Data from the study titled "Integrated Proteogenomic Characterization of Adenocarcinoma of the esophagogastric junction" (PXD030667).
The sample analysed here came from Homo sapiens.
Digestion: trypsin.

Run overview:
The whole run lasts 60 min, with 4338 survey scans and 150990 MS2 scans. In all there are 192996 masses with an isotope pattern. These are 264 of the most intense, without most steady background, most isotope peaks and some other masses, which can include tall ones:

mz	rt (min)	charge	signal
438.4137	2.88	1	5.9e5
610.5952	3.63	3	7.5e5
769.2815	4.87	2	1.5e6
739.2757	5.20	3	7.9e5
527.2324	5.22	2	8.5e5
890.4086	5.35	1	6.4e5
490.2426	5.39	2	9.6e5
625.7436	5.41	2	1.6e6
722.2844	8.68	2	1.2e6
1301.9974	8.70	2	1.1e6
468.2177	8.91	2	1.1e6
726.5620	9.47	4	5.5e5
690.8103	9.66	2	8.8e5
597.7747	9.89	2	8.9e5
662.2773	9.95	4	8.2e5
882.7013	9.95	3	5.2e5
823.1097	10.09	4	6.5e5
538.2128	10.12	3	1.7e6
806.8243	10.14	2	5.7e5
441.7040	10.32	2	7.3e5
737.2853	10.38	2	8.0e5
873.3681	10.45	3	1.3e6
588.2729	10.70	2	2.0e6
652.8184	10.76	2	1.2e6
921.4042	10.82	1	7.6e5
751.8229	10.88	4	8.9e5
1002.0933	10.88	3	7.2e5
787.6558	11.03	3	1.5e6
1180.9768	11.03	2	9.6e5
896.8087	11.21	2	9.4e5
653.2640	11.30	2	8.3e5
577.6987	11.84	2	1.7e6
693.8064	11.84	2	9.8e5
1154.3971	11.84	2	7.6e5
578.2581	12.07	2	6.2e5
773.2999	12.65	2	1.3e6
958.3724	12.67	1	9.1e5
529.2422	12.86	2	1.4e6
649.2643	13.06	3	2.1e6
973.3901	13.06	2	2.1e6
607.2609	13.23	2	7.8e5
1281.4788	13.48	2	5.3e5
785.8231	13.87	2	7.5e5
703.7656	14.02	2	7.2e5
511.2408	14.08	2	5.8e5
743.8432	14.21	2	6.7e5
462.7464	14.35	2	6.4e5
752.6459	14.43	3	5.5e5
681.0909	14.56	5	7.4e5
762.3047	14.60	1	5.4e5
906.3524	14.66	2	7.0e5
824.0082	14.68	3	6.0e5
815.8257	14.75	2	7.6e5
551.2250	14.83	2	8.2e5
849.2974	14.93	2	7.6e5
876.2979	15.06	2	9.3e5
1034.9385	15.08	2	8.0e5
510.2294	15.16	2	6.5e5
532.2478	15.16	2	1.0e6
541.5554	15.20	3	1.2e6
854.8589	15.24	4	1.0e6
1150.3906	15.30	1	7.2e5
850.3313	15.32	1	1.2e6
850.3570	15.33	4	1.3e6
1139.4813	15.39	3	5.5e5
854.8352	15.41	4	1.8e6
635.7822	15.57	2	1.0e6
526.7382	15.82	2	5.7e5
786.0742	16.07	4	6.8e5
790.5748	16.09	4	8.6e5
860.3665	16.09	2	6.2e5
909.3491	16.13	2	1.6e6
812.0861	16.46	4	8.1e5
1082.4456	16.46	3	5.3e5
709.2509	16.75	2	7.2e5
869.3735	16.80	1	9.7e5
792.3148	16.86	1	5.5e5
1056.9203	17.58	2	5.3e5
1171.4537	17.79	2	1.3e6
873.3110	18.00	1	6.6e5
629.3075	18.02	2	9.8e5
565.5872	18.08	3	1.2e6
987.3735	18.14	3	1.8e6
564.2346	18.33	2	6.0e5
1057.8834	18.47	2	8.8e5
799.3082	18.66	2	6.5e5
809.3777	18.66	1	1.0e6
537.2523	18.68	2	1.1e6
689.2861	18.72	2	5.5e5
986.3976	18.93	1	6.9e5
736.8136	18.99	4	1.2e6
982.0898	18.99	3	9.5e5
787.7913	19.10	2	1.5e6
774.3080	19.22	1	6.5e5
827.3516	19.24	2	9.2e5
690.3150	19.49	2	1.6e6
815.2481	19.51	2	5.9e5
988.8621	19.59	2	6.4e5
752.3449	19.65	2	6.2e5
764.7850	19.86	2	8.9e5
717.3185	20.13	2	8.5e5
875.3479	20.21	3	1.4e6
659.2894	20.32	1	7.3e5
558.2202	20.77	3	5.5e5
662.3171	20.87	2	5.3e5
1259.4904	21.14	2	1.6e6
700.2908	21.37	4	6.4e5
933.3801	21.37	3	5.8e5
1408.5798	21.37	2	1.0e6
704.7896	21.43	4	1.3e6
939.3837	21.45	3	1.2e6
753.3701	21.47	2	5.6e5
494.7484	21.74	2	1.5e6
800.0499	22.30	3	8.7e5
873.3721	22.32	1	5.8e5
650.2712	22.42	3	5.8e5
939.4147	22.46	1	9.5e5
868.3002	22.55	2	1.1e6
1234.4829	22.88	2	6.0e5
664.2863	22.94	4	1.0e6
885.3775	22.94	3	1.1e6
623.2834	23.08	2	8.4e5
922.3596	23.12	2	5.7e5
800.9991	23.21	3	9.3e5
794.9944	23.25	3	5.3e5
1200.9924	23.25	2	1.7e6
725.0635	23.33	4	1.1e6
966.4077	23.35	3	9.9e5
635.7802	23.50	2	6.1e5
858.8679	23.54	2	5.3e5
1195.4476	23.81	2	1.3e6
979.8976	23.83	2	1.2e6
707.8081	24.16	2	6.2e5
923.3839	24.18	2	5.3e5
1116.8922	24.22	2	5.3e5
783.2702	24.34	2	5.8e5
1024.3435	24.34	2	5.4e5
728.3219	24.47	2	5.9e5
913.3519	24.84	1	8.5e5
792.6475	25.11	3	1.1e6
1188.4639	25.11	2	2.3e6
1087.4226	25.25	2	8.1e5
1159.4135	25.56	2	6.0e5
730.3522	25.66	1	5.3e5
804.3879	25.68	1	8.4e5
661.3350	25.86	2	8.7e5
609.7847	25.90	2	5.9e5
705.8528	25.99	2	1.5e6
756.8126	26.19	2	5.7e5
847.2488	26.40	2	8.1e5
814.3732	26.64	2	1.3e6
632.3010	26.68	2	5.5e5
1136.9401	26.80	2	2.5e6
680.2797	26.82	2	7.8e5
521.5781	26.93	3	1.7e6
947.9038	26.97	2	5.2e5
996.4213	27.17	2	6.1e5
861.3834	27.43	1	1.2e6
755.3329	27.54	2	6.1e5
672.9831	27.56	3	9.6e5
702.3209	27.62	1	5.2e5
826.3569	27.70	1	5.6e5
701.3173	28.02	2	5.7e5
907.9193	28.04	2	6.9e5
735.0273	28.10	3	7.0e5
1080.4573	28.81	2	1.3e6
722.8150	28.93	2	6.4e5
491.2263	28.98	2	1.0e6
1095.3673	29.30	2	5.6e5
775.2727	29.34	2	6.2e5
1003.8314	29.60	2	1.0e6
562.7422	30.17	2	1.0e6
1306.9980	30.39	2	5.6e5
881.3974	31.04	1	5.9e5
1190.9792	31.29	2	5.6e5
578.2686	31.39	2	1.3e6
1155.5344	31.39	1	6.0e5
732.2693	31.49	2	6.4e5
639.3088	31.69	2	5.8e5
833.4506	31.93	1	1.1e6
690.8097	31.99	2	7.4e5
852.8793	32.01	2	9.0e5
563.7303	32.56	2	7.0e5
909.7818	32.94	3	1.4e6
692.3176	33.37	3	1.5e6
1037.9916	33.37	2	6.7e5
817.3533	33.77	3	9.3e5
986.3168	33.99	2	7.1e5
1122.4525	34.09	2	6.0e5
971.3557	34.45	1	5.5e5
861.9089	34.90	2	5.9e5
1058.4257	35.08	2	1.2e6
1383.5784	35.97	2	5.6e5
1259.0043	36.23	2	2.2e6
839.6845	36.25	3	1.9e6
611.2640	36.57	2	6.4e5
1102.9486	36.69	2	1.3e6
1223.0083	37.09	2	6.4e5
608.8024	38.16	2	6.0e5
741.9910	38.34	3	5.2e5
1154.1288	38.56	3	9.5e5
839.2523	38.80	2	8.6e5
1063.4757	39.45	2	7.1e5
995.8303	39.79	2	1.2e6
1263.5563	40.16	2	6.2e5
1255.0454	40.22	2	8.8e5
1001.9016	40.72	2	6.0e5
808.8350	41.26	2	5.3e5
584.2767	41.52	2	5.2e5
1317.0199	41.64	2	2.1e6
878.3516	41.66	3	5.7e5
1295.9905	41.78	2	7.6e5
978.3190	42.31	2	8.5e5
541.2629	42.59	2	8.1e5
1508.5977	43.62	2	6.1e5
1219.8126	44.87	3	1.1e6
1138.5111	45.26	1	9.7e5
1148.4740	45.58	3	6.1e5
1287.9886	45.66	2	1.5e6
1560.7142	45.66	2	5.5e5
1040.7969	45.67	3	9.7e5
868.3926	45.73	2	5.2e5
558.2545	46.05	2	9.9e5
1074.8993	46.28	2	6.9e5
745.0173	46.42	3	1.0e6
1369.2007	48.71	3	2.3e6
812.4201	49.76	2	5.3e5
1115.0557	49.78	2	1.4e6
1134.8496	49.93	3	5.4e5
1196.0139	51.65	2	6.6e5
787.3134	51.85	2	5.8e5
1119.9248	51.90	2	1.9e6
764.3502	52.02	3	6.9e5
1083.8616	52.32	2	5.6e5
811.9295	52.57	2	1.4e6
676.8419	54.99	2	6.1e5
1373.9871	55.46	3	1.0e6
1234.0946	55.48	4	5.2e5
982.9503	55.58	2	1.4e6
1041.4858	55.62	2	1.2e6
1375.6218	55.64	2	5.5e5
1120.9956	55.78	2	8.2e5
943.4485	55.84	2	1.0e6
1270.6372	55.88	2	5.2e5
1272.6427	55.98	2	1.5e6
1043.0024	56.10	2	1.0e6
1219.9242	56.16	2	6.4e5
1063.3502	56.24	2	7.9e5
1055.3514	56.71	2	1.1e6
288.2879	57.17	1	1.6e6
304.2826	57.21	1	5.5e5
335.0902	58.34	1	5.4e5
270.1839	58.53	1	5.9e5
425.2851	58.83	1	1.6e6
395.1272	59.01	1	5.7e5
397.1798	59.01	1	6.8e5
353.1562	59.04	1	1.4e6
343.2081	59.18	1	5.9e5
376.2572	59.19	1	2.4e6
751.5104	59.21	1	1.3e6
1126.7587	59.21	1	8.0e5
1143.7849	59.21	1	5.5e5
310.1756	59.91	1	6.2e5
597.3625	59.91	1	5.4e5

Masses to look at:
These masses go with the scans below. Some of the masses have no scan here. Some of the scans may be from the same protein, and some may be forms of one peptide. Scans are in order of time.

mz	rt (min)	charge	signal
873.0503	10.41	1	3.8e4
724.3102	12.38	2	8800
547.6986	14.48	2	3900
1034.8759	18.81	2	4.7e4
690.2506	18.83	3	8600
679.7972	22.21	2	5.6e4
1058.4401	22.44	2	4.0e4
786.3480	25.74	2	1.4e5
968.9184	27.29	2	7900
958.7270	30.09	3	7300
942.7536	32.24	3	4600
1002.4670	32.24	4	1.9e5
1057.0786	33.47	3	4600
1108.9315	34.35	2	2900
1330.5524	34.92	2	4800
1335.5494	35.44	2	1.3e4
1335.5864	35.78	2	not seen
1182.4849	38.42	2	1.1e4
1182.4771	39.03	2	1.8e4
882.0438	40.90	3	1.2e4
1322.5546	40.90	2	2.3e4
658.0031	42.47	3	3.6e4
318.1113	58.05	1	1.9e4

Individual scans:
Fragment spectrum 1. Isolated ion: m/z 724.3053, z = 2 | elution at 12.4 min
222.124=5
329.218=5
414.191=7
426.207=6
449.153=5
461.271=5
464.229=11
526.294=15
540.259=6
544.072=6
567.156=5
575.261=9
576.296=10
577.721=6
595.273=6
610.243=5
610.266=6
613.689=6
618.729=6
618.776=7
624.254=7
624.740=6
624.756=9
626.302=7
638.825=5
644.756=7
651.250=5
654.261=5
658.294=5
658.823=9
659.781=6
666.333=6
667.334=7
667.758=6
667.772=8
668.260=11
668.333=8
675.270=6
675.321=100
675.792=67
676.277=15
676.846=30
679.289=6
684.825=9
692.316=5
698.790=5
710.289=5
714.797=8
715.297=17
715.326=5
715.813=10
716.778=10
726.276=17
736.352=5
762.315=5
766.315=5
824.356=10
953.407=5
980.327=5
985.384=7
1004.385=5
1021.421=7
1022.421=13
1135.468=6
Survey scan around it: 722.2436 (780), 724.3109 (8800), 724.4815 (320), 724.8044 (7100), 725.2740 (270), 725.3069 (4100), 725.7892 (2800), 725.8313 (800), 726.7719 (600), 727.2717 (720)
Annotated peaks:
ion	m/z
y4	464.229
y5	595.273
y6	710.289
y7	824.356
y10^2	624.254
y11^2	667.772
b3	329.218
b11^2	651.250
y9-98	1021.421
y10-98^2	575.261
y11-98^2	618.776
b5-98	526.294
b10-18^2	577.721
precursor-98^2	675.321
precursor-18^2	715.297
y10^2+i	624.756
Best match: LSKS[Phospho]QNDMTSEK - 0.99
Protein: Synaptotagmin-like protein 3 (SYTL3, Q4VX76)

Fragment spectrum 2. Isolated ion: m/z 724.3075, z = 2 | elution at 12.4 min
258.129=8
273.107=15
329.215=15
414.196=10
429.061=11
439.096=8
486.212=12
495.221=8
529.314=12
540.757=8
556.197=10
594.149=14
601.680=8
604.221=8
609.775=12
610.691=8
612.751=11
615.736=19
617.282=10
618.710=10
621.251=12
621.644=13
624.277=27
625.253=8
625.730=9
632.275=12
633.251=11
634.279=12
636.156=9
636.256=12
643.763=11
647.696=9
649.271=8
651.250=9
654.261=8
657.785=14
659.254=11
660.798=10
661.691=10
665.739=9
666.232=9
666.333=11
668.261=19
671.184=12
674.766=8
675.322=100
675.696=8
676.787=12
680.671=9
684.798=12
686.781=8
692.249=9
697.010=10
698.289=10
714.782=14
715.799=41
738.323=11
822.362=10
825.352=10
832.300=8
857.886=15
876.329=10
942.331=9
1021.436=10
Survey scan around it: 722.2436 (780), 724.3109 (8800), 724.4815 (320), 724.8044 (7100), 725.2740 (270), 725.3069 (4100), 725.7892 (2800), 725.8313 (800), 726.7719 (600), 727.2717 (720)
Annotated peaks:
ion	m/z
b3	329.215
b5	624.277
b6	738.323
b11^2	651.250
y9-98	1021.436
y10-17^2	615.736
y11-17^2	659.254
precursor-98^2	675.322
precursor-17^2	715.799
Best match: LSKS[Phospho]QNDMTSEK - 0.70; alternatively LS[Phospho]KSQNDMTSEK - 0.10; alternatively LSKSQNDMTS[Phospho]EK - 0.05
Protein: Synaptotagmin-like protein 3 (SYTL3, Q4VX76)

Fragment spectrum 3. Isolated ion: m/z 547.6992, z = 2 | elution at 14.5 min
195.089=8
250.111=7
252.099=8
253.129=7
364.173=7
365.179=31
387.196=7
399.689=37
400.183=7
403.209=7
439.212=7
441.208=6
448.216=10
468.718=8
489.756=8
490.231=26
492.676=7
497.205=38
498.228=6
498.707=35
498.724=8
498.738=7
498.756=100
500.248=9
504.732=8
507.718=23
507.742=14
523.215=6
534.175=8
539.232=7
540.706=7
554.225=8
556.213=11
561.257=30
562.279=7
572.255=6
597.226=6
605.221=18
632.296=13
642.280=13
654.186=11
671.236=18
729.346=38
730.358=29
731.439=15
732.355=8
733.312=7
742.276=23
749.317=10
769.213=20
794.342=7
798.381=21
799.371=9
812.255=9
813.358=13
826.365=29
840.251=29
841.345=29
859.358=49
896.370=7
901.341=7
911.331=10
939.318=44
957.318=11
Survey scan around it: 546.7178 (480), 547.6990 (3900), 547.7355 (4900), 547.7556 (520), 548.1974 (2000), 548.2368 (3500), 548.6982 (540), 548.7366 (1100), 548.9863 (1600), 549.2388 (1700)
Annotated peaks:
ion	m/z
y4	441.208
y6	733.312
y8	957.318
b2	195.089
b5	654.186
b6	769.213
b7	840.251
b8	939.318
y8-98	859.358
b5-98	556.213
b6-98	671.236
b7-98	742.276
b8-98	841.345
a7	812.255
precursor-98^2	498.707
Best match: HGS[Phospho]YEDAVH - 0.99
Protein: T-complex protein 1 subunit alpha (TCP1, P17987)

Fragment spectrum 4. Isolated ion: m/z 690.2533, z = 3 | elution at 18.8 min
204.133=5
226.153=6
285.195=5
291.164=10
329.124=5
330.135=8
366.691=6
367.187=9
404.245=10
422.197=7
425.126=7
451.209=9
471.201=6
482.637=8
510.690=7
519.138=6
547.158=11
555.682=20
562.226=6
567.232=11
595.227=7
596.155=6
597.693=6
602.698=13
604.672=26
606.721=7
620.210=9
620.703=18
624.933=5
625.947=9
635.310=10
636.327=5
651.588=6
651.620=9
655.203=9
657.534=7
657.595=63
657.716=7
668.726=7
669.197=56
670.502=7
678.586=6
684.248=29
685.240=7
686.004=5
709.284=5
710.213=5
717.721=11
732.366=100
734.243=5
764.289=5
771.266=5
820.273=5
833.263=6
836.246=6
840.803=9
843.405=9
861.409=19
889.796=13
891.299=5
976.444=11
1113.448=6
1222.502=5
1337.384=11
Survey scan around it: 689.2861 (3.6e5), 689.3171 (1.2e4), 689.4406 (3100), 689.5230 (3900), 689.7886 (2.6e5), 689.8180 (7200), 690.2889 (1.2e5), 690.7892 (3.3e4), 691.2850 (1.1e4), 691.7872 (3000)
Annotated peaks:
ion	m/z
y2	204.133
y3	291.164
y4	404.245
y6	635.310
y7	732.366
y7^2	366.691
y8	861.409
y9	976.444
b4	567.232
b6^2	425.126
b7^2	482.637
b8^2	547.158
b9^2	604.672
b10	1337.384
b10^2	669.197
b11^2	717.721
b13^2	833.263
b14^2	889.796
y8-18	843.405
y8-18^2	422.197
y12-18^2	685.240
b9-98^2	555.682
b9-17^2	596.155
b10-98^2	620.210
b11-98^2	668.726
b14-98^2	840.803
precursor-98^3	657.595
precursor-18^3	684.248
internal PC[Carbamidomethyl]A	329.124
Best match: KRS[Phospho]DDS[Phospho]DEDEPC[Carbamidomethyl]AISGK - 0.99
Protein: Rho GTPase-activating protein 7 (DLC1, Q96QB1)

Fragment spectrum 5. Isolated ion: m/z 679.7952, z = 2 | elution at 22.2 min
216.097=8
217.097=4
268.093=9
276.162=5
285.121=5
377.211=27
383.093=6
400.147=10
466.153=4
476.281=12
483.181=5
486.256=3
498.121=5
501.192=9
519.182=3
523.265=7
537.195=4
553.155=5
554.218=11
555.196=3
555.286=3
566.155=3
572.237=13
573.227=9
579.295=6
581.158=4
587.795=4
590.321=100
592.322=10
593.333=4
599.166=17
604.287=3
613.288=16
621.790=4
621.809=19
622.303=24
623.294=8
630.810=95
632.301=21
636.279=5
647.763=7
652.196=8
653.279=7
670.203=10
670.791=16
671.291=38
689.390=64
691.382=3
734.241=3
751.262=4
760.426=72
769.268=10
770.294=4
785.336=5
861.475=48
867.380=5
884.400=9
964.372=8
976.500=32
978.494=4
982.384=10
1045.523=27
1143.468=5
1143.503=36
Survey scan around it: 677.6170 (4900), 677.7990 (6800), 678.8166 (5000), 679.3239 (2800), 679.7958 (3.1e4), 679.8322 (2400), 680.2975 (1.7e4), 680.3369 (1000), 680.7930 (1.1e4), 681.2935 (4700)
Annotated peaks:
ion	m/z
y2	276.162
y3	377.211
y4	476.281
y5	590.321
y6	689.390
y7	760.426
y8	861.475
y9	976.500
y10	1143.503
y11^2	636.279
b2	216.097
b3	383.093
b4	498.121
b5	599.166
b6	670.203
b7	769.268
b9	982.384
y10-98	1045.523
y10-98^2	523.265
b3-98	285.121
b4-98	400.147
b5-98	501.192
b5-18	581.158
b6-18	652.196
b7-18	751.262
b8-98	785.336
b9-98	884.400
b9-18	964.372
precursor-98^2	630.810
precursor-18^2	670.791
precursor-17^2	671.291
Best match: SQS[Phospho]DTAVNVTTR - 0.99
Protein: Synaptotagmin-like protein 3 (SYTL3, Q4VX76)

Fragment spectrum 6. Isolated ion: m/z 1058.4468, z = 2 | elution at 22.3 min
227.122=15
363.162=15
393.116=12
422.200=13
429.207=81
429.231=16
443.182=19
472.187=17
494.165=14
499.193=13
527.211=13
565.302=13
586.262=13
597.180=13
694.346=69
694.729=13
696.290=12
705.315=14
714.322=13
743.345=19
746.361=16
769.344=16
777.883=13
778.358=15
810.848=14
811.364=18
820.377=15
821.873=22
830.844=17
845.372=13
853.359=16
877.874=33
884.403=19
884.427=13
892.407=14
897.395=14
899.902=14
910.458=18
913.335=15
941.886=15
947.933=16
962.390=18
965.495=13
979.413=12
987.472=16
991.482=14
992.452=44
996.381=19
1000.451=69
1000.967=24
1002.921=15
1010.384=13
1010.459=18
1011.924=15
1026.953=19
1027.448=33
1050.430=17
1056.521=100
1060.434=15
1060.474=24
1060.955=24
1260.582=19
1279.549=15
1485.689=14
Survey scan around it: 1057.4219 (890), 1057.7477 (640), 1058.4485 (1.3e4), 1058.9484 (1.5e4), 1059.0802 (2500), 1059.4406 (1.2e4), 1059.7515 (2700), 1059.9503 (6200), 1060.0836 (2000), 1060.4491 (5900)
Annotated peaks:
ion	m/z
y4	429.207
y7	694.346
y10	1056.521
y12	1260.582
y14	1485.689
y14^2	743.345
b3	363.162
b8	913.335
y17-98^2	892.407
b9-98	962.390
b9-64	996.381
internal S[Phospho]PQ	393.116
internal QTS[Phospho]P	494.165
Best match: YAQTS[Phospho]PQGM[Oxidation]PQHPPAPQGQ - 0.75; alternatively YAQT[Phospho]SPQGM[Oxidation]PQHPPAPQGQ - 0.10
Protein: Far upstream element-binding protein 1 (FUBP1, Q96AE4)

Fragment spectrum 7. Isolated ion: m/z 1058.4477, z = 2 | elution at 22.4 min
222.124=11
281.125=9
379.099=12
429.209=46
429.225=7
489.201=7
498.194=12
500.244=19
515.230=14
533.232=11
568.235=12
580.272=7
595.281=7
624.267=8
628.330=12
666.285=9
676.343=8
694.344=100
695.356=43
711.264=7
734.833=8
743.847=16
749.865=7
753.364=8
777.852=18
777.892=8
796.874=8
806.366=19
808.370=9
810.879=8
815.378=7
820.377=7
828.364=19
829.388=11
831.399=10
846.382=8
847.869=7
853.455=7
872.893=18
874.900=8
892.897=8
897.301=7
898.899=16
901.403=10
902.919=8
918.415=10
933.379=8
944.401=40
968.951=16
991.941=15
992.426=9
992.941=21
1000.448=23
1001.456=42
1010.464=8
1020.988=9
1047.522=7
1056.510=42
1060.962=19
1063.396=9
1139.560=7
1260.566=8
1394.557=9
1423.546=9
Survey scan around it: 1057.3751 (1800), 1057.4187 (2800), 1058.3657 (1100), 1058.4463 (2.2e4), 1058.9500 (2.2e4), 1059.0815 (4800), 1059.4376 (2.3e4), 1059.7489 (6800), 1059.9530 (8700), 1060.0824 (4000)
Annotated peaks:
ion	m/z
y4	429.209
y5	500.244
y7	694.344
y8	831.399
y10	1056.510
y12	1260.566
y6-17	580.272
y14-17^2	734.833
y15-98^2	777.852
y16-98^2	828.364
b5-98	533.232
Best match: YAQTS[Phospho]PQGM[Oxidation]PQHPPAPQGQ - 0.40
Protein: Far upstream element-binding protein 1 (FUBP1, Q96AE4), if the peptide is right

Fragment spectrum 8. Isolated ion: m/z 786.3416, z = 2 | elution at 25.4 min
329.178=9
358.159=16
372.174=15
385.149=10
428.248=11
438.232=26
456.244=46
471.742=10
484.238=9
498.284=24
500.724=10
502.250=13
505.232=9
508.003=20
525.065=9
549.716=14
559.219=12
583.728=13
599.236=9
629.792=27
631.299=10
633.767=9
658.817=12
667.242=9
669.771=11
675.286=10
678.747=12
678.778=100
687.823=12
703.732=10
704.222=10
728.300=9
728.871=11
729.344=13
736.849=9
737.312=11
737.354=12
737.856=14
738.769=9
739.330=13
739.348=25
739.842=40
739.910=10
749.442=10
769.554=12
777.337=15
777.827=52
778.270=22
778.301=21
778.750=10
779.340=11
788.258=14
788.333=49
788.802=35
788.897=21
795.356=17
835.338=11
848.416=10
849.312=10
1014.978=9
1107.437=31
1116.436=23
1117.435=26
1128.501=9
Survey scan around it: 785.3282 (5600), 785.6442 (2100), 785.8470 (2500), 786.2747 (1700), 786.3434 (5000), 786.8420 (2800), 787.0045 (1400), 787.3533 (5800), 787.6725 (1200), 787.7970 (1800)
Annotated peaks:
ion	m/z
y7	795.356
y10	1116.436
b4	456.244
y10-18^2	549.716
b4-18	438.232
a3	329.178
a4	428.248
precursor-98^2	737.354
precursor-18^2	777.337
precursor-17^2	777.827
precursor-98^2+i	737.856
y10+i	1117.435
Best match: QDLVPGS[Phospho]PDDSHPK - 0.55; alternatively QDLVPGSPDDS[Phospho]HPK - 0.05
Protein: Rho GTPase-activating protein 7 (DLC1, Q96QB1), if the peptide is right

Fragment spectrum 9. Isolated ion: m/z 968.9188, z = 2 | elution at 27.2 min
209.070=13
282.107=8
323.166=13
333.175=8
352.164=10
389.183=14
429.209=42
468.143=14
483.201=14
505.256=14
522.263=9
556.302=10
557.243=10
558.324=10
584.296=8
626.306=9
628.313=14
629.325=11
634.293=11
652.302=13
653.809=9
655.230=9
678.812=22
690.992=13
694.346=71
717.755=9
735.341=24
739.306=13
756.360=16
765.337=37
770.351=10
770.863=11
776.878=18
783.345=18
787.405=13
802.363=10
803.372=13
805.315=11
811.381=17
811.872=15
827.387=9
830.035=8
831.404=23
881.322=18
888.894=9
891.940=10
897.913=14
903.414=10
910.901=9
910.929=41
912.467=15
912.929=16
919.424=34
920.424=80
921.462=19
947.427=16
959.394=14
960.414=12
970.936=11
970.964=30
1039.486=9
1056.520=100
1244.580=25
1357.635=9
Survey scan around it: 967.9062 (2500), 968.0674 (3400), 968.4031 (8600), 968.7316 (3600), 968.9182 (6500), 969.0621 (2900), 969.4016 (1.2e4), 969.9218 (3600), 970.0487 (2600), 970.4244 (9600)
Annotated peaks:
ion	m/z
y4	429.209
y7	694.346
y8	831.404
y10	1056.520
y12	1244.580
y14^2	735.341
b4	468.143
b8	881.322
y10-17	1039.486
b7-98	652.302
b8-98	783.345
precursor-17^2	960.414
internal PQHPPA	628.313
Best match: AQTS[Phospho]PQGMPQHPPAPQGQ - 0.80; alternatively AQT[Phospho]SPQGMPQHPPAPQGQ - 0.10
Protein: Far upstream element-binding protein 1 (FUBP1, Q96AE4)

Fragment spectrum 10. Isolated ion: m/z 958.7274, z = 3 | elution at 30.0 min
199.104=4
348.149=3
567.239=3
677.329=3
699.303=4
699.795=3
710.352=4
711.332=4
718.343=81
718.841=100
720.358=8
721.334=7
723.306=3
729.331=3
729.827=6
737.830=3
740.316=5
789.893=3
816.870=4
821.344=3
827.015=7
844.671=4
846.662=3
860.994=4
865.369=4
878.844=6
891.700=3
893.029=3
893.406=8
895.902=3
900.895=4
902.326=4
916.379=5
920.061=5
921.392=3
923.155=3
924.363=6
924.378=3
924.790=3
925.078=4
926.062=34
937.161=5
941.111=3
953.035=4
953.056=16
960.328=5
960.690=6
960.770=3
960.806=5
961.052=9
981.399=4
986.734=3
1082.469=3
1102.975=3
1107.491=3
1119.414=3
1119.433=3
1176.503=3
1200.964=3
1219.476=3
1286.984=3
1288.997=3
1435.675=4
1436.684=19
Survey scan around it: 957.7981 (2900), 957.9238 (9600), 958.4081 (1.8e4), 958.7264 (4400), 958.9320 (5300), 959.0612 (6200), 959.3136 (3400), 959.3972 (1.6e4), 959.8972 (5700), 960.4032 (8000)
Annotated peaks: nothing assigned
Best match: unidentified

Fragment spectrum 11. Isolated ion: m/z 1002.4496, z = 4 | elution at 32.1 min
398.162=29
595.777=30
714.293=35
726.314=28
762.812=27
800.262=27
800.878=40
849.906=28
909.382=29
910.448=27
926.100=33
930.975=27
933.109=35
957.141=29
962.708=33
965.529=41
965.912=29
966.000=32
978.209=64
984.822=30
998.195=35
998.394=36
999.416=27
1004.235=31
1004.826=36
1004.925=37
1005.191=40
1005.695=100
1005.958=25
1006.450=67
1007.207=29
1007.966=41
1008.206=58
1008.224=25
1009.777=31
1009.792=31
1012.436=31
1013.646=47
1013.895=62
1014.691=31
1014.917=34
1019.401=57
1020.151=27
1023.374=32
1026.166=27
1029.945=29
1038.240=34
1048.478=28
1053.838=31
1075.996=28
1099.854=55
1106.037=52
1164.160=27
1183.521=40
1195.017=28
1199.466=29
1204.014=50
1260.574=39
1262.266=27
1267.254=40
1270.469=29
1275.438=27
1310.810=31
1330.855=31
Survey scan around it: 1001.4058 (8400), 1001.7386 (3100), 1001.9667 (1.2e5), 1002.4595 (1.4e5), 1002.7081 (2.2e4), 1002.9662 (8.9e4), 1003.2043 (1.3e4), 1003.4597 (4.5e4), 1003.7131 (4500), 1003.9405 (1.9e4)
Annotated peaks: nothing assigned
Best match: unassigned

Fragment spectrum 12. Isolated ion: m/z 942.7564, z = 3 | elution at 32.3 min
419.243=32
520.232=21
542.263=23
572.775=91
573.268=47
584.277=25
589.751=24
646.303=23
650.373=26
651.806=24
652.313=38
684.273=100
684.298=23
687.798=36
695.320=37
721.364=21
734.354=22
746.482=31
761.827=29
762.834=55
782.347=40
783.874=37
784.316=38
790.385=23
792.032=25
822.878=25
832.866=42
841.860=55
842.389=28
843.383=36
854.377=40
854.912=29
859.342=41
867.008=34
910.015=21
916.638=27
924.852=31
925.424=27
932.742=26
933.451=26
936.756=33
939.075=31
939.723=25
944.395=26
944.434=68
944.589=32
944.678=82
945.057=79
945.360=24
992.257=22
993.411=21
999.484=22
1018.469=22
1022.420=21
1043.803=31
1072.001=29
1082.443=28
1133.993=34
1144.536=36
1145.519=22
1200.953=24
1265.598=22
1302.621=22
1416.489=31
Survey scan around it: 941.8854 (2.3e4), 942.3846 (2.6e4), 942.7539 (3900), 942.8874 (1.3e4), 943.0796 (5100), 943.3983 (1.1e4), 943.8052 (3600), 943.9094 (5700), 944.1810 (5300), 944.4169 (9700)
Annotated peaks:
ion	m/z
y3	419.243
y8	734.354
y12	1144.536
y12^2	572.775
y14	1302.621
y14^2	651.806
y15^2	695.320
y18^2	822.878
y24^2	1072.001
b6	684.273
b16^2	762.834
b18^2	841.860
y19-18^2	842.389
b17-18^2	782.347
b18-18^2	832.866
b21-98^2	933.451
precursor-18^3	936.756
y14^2+i	652.313
Best match: RSSTAT[Phospho]PGVTSGPSASGTPPSEGGGGSFPR - 0.25; alternatively RSS[Phospho]TATPGVTSGPSASGTPPSEGGGGSFPR - 0.25; alternatively RS[Phospho]STATPGVTSGPSASGTPPSEGGGGSFPR - 0.25; alternatively RSST[Phospho]ATPGVTSGPSASGTPPSEGGGGSFPR - 0.10
Protein: Ral guanine nucleotide dissociation stimulator-like 2 (RGL2, O15211)

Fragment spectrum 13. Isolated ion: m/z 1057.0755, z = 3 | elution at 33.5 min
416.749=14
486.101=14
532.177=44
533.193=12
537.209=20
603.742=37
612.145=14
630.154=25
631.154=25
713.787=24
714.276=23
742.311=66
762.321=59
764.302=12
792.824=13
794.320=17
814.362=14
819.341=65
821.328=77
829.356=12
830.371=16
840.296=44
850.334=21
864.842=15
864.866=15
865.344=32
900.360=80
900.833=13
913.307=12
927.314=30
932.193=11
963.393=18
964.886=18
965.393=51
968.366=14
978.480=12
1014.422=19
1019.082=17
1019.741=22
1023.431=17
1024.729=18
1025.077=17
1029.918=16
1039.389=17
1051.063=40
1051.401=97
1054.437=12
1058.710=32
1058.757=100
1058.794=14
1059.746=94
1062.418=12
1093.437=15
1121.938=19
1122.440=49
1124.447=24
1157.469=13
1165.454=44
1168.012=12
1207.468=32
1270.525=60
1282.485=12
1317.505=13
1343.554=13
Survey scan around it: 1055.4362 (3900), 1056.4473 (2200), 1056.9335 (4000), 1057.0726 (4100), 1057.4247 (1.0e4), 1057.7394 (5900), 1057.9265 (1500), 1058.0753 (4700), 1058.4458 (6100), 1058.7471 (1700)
Annotated peaks:
ion	m/z
y4	537.209
y7	762.321
y8	819.341
y10	963.393
y13^2	603.742
y15^2	713.787
y16^2	764.302
y17^2	792.824
y18^2	821.328
y19^2	864.842
y20^2	900.360
y21^2	964.886
y24^2	1093.437
y25^2	1121.938
y26^2	1165.454
y28^2	1270.525
b4	486.101
b6	630.154
b8	840.296
b9	927.314
b6-98	532.177
b6-18	612.145
b8-98	742.311
b9-98	829.356
b12-98	1014.422
b15-98	1343.554
precursor-18^3	1051.063
precursor-17^3	1051.401
y25^2+i	1122.440
Best match: SAS[Phospho]C[Carbamidomethyl]GSPLSGGAEEASGGTGYGGEGSGPGASDC[Carbamidomethyl]R - 0.55; alternatively SASC[Carbamidomethyl]GS[Phospho]PLSGGAEEASGGTGYGGEGSGPGASDC[Carbamidomethyl]R - 0.40
Protein: Ral guanine nucleotide dissociation stimulator-like 2 (RGL2, O15211)

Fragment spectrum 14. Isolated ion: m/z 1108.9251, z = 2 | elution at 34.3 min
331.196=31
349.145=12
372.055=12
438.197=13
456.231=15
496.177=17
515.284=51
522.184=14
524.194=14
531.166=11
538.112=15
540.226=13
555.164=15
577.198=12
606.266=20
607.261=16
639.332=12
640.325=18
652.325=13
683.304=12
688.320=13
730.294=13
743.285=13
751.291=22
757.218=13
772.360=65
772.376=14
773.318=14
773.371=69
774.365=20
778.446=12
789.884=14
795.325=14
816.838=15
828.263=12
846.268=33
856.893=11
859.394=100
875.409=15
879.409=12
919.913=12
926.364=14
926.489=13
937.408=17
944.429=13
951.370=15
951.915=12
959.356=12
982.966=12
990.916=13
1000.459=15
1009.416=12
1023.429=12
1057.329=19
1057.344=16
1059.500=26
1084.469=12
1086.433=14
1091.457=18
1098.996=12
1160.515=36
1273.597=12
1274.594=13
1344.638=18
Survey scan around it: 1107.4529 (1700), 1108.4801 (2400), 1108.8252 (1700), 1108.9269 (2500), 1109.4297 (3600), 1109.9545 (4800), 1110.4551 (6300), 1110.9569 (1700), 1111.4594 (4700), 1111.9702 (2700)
Annotated peaks:
ion	m/z
y3	331.196
y5	515.284
y7	772.360
y8	859.394
y11	1160.515
y12	1273.597
y13	1344.638
b10	1057.329
b9-98	846.268
b10-98	959.356
y12+i	1274.594
Best match: SDEGDSDS[Phospho]ALDSVSPC[Carbamidomethyl]PSSPK - 0.35; alternatively SDEGDS[Phospho]DSALDSVSPC[Carbamidomethyl]PSSPK - 0.30; alternatively S[Phospho]DEGDSDSALDSVSPC[Carbamidomethyl]PSSPK - 0.25
Protein: Rho GTPase-activating protein 7 (DLC1, Q96QB1)

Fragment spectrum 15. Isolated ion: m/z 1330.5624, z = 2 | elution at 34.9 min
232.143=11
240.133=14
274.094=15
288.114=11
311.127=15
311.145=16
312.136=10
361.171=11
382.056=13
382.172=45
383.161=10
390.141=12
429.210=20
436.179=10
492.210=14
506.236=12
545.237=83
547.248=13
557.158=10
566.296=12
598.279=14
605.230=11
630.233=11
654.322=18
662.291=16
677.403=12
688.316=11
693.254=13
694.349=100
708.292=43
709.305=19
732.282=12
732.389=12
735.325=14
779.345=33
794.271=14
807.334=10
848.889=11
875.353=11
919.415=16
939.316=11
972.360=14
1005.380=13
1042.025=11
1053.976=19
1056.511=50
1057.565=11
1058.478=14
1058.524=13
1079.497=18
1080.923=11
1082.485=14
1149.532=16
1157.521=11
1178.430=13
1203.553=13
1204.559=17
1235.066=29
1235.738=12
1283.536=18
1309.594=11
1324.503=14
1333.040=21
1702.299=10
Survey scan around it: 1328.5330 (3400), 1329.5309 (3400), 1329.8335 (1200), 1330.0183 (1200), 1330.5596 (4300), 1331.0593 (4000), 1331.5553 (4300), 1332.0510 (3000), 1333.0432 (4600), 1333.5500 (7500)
Annotated peaks:
ion	m/z
y4	429.210
y7	694.349
y10	1056.511
y11	1203.553
b4	382.172
b5	545.237
b6	708.292
b7	779.345
y11+i	1204.559
Best match: [Gln->pyro-Glu]-QQAAYYAQTS[Phospho]PQGM[Oxidation]PQHPPAPQGQ - 0.80; alternatively [Gln->pyro-Glu]-QQAAYYAQT[Phospho]SPQGM[Oxidation]PQHPPAPQGQ - 0.10
Protein: Far upstream element-binding protein 1 (FUBP1, Q96AE4)

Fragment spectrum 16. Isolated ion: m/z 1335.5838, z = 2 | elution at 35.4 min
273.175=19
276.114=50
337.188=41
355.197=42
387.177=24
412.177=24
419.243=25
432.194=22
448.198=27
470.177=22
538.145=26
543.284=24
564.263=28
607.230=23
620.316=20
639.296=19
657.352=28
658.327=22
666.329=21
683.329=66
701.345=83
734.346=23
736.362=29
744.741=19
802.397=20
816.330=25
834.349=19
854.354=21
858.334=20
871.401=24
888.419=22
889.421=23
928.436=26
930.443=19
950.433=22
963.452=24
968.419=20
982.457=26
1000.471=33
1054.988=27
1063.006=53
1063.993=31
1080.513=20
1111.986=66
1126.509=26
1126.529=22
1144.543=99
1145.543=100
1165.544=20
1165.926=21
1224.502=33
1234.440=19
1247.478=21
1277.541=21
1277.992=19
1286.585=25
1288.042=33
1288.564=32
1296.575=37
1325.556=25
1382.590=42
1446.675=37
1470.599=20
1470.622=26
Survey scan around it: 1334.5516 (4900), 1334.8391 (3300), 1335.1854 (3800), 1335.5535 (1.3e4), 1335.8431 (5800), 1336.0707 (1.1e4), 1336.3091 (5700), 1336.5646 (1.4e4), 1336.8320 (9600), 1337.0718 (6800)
Annotated peaks:
ion	m/z
y3	419.243
y6	620.316
y8	734.346
y12	1224.502
y13	1325.556
y14	1382.590
y24^2	1111.986
b3	276.114
b5	448.198
b8	701.345
b9	802.397
b10	889.421
b17	1446.675
y12-98	1126.529
y18-17^2	854.354
y24-98^2	1063.006
b8-18	683.329
b10-18	871.401
b11-18	928.436
precursor-98^2	1286.585
internal TPGV	355.197
Best match: SSTATPGVTSGPSASGTPPS[Phospho]EGGGGSFPR - 0.55; alternatively SSTATPGVTSGPSASGT[Phospho]PPSEGGGGSFPR - 0.30
Protein: Ral guanine nucleotide dissociation stimulator-like 2 (RGL2, O15211)

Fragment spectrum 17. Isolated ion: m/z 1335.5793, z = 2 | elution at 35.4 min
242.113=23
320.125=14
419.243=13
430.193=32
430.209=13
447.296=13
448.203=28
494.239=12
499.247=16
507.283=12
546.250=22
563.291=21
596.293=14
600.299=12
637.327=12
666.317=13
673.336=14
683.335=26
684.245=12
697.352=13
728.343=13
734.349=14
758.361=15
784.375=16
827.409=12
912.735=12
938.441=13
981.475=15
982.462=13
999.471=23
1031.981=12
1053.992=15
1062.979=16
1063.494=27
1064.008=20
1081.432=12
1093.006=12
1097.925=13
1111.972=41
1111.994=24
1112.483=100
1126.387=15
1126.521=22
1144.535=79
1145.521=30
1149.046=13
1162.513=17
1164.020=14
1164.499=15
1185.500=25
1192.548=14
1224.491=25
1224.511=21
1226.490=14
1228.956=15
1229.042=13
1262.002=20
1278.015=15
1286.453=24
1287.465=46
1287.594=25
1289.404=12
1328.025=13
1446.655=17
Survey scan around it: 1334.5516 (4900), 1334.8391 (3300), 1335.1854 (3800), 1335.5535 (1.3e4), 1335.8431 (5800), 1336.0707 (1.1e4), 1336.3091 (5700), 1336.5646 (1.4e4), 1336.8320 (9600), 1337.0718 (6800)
Annotated peaks:
ion	m/z
y3	419.243
y5	563.291
y8	734.349
y12	1144.535
y24^2	1111.994
y25^2	1162.513
b5	448.203
y12-18	1126.521
y26-98^2	1149.046
b5-18	430.193
b8-18	683.335
b9-18	784.375
internal SGP	242.113
internal PGVTSG	499.247
Best match: SSTATPGVTSGPSASGT[Phospho]PPSEGGGGSFPR - 0.40; alternatively SSTATPGVTSGPSASGTPPS[Phospho]EGGGGSFPR - 0.20; alternatively SSTATPGVTSGPSAS[Phospho]GTPPSEGGGGSFPR - 0.15; alternatively SSTATPGVTSGPS[Phospho]ASGTPPSEGGGGSFPR - 0.05
Protein: Ral guanine nucleotide dissociation stimulator-like 2 (RGL2, O15211), if the peptide is right

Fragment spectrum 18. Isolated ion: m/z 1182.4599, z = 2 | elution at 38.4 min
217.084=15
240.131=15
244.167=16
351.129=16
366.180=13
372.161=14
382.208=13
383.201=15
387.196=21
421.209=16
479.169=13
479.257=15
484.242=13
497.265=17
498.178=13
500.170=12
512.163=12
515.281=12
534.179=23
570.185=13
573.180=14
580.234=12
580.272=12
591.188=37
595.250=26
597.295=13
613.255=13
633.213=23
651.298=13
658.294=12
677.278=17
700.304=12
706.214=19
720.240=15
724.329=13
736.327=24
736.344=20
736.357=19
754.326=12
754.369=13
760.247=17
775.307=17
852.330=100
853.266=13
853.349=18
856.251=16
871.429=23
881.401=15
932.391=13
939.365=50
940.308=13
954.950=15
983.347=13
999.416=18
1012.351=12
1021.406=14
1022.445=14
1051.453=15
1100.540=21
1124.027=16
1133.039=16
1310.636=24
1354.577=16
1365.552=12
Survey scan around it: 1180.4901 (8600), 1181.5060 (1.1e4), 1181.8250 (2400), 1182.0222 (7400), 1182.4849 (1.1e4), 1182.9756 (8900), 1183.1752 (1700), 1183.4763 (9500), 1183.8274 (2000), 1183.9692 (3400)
Annotated peaks:
ion	m/z
y2	244.167
y5	595.250
y7	852.330
y8	939.365
b4	479.169
b9	940.308
y5-98	497.265
y7-98	754.369
y9-17	1021.406
b6-18	633.213
b7-18	720.240
Best match: FSDEGDSDSALDSVSPC[Carbamidomethyl]PSS[Phospho]PK - 0.80; alternatively FSDEGDSDSALDSVSPC[Carbamidomethyl]PS[Phospho]SPK - 0.05
Protein: Rho GTPase-activating protein 7 (DLC1, Q96QB1)

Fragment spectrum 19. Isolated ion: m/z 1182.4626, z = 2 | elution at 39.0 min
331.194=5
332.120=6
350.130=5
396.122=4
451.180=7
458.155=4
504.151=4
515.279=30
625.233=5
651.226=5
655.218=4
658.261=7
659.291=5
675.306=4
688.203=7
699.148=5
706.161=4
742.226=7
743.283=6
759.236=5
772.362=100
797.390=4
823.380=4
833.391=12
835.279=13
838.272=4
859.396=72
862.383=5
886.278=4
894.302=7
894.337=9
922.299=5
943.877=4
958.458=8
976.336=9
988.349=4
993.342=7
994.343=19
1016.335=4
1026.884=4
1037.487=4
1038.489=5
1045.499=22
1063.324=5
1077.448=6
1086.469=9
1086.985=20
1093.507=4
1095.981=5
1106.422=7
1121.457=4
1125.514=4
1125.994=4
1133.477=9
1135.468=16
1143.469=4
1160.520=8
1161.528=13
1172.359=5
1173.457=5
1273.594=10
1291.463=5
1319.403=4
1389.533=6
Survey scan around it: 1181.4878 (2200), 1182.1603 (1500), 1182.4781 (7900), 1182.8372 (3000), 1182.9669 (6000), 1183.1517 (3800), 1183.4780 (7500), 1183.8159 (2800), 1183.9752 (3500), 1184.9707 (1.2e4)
Annotated peaks:
ion	m/z
y3	331.194
y5	515.279
y6	675.306
y7	772.362
y8	859.396
y9	958.458
y10	1045.499
y11	1160.520
y12	1273.594
b3	350.130
b6	651.226
b12	1319.403
y11-17	1143.469
b3-18	332.120
b8-98	835.279
b9-98	922.299
b10-98	993.342
b11-98	1106.422
precursor-98^2	1133.477
precursor-18^2	1173.457
Best match: FSDEGDS[Phospho]DSALDSVSPC[Carbamidomethyl]PSSPK - 0.50; alternatively FSDEGDSDS[Phospho]ALDSVSPC[Carbamidomethyl]PSSPK - 0.45
Protein: Rho GTPase-activating protein 7 (DLC1, Q96QB1)

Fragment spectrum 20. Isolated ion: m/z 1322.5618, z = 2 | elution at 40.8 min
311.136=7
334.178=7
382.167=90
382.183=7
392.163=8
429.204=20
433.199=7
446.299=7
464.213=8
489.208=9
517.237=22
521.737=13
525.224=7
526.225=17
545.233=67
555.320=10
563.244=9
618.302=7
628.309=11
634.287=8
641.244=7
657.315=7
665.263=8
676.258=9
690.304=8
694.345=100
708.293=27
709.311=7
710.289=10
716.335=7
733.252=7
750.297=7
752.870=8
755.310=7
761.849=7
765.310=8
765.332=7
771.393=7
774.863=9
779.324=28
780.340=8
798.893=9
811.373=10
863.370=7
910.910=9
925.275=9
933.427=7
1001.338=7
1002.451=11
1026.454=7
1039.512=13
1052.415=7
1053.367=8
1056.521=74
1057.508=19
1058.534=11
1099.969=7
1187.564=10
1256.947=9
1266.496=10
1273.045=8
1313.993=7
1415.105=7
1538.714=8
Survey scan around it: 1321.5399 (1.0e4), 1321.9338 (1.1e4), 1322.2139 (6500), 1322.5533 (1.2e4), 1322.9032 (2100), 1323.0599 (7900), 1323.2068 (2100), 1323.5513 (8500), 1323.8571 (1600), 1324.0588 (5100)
Annotated peaks:
ion	m/z
y4	429.204
y7	694.345
y10	1056.521
y11	1187.564
b3	311.136
b4	382.167
b5	545.233
b6	708.293
b7	779.324
y10-17	1039.512
y15-98	1538.714
b20-17^2	1099.969
a5	517.237
internal YAQT	464.213
internal YYAQ	526.225
Best match: [Gln->pyro-Glu]-QQAAYYAQTS[Phospho]PQGMPQHPPAPQGQ - 0.85
Protein: Far upstream element-binding protein 1 (FUBP1, Q96AE4)

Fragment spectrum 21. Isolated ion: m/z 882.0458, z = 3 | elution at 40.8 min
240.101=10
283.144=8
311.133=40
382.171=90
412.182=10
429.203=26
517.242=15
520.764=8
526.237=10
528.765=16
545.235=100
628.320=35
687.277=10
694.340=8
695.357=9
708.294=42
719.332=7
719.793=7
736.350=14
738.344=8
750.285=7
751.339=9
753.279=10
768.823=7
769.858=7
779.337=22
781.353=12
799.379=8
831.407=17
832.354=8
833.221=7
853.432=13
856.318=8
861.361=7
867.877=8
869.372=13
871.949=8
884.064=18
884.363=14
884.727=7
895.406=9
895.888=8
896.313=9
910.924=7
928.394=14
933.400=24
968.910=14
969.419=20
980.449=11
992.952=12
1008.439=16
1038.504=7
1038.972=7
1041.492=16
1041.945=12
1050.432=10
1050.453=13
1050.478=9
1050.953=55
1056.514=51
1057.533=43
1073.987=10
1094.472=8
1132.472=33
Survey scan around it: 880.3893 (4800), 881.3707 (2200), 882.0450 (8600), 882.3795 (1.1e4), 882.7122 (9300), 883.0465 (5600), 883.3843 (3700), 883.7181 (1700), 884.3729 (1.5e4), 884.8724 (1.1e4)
The same neutral mass as scan 20, in a different charge state and at about the same time. Shared peaks include scan 20's b3, b4, b5, b6, b7, y4, y7 and y10.
Annotated peaks:
ion	m/z
y4	429.203
y7	694.340
y8	831.407
y10	1056.514
y10^2	528.765
y16^2	869.372
y17^2	933.400
y18^2	968.910
y19^2	1050.453
b2	240.101
b3	311.133
b4	382.171
b5	545.235
b6	708.294
b7	779.337
b9	1008.439
y4-17	412.182
y15-98^2	769.858
y19-17^2	1041.945
a3	283.144
a5	517.242
a7	751.339
a9	980.449
internal PQHPPA	628.320
y18^2+i	969.419
Best match: [Gln->pyro-Glu]-QQAAYYAQTS[Phospho]PQGMPQHPPAPQGQ - 0.99
Protein: Far upstream element-binding protein 1 (FUBP1, Q96AE4)

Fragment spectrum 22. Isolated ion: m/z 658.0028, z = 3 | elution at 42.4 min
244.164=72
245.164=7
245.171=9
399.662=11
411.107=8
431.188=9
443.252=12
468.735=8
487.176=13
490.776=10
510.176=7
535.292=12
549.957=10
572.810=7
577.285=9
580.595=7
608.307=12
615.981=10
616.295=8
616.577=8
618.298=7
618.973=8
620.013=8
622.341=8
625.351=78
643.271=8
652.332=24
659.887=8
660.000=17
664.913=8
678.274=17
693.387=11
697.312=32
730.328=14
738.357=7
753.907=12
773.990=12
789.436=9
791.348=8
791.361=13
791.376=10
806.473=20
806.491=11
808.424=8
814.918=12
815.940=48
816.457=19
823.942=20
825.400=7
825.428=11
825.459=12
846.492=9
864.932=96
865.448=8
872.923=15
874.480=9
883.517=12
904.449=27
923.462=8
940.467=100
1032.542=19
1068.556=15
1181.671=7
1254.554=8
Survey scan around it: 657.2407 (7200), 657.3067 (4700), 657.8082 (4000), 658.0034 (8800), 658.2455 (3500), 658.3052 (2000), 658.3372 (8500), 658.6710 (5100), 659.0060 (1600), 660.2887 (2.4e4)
Annotated peaks:
ion	m/z
y2	244.164
y5	616.295
y6	730.328
y8	940.467
y9	1068.556
y10	1181.671
y13^2	753.907
y14^2	789.436
y15^2	872.923
b6	678.274
b7	791.376
b8	904.449
b9	1032.542
b15^2	864.932
y7-18	825.400
y8-17	923.462
y15-98^2	823.942
b7-98	693.387
b8-98	806.473
b15-98^2	815.940
precursor-98^3	625.351
precursor-17^3	652.332
internal NQED	487.176
internal PLNQED	697.312
Best match: KVS[Phospho]APDILKPLNQEDPK - 0.99
Protein: Synaptotagmin-like protein 3 (SYTL3, Q4VX76)

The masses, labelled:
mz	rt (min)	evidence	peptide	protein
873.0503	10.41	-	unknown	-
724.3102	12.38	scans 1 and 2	LSKS[Phospho]QNDMTSEK	SYTL3
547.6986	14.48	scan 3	HGS[Phospho]YEDAVH	TCP1
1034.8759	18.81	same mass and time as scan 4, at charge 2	KRS[Phospho]DDS[Phospho]DEDEPC[Carbamidomethyl]AISGK	DLC1
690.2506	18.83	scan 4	KRS[Phospho]DDS[Phospho]DEDEPC[Carbamidomethyl]AISGK	DLC1
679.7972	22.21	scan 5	SQS[Phospho]DTAVNVTTR	SYTL3
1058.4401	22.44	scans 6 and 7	YAQTS[Phospho]PQGM[Oxidation]PQHPPAPQGQ (site uncertain)	FUBP1
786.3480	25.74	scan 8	QDLVPGS[Phospho]PDDSHPK (uncertain)	DLC1, if the peptide is right
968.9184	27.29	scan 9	AQTS[Phospho]PQGMPQHPPAPQGQ (site uncertain)	FUBP1
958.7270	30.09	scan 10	unknown	-
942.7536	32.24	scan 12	RSSTAT[Phospho]PGVTSGPSASGTPPSEGGGGSFPR (site uncertain)	RGL2
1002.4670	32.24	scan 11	unknown	-
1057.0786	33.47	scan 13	SAS[Phospho]C[Carbamidomethyl]GSPLSGGAEEASGGTGYGGEGSGPGASDC[Carbamidomethyl]R (site uncertain)	RGL2
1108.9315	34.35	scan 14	SDEGDSDS[Phospho]ALDSVSPC[Carbamidomethyl]PSSPK (site uncertain)	DLC1
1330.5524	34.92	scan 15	[Gln->pyro-Glu]-QQAAYYAQTS[Phospho]PQGM[Oxidation]PQHPPAPQGQ (site uncertain)	FUBP1
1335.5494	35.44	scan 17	SSTATPGVTSGPSASGT[Phospho]PPSEGGGGSFPR (only a guess)	RGL2, if the peptide is right
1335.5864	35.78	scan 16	SSTATPGVTSGPSASGTPPS[Phospho]EGGGGSFPR (site uncertain)	RGL2
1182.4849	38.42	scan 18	FSDEGDSDSALDSVSPC[Carbamidomethyl]PSS[Phospho]PK (site uncertain)	DLC1
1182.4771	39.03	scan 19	FSDEGDS[Phospho]DSALDSVSPC[Carbamidomethyl]PSSPK (site uncertain)	DLC1
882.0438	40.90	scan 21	[Gln->pyro-Glu]-QQAAYYAQTS[Phospho]PQGMPQHPPAPQGQ	FUBP1
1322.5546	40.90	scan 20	[Gln->pyro-Glu]-QQAAYYAQTS[Phospho]PQGMPQHPPAPQGQ	FUBP1
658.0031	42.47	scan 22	KVS[Phospho]APDILKPLNQEDPK	SYTL3
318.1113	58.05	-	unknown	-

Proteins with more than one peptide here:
- Scans 1, 2, 5 and 22: 3 peptides of Synaptotagmin-like protein 3 (SYTL3, Q4VX76). These scans cover residues 200-211 and 229-257 of its 610 residues.
- Scans 4, 14, 18 and 19: 3 peptides of Rho GTPase-activating protein 7 (DLC1, Q96QB1). These scans cover residues 521-537 and 927-948 of its 1528 residues. Scan 8 may belong here too.
- Scans 6, 9, 15, 20 and 21: 3 peptides of Far upstream element-binding protein 1 (FUBP1, Q96AE4). These scans cover residues 621-644 of its 644 residues. Scan 7 may belong here too.
- Scans 12, 13 and 16: 3 peptides of Ral guanine nucleotide dissociation stimulator-like 2 (RGL2, O15211). These scans cover residues 617-650 and 735-764 of its 777 residues. Scan 17 may belong here too.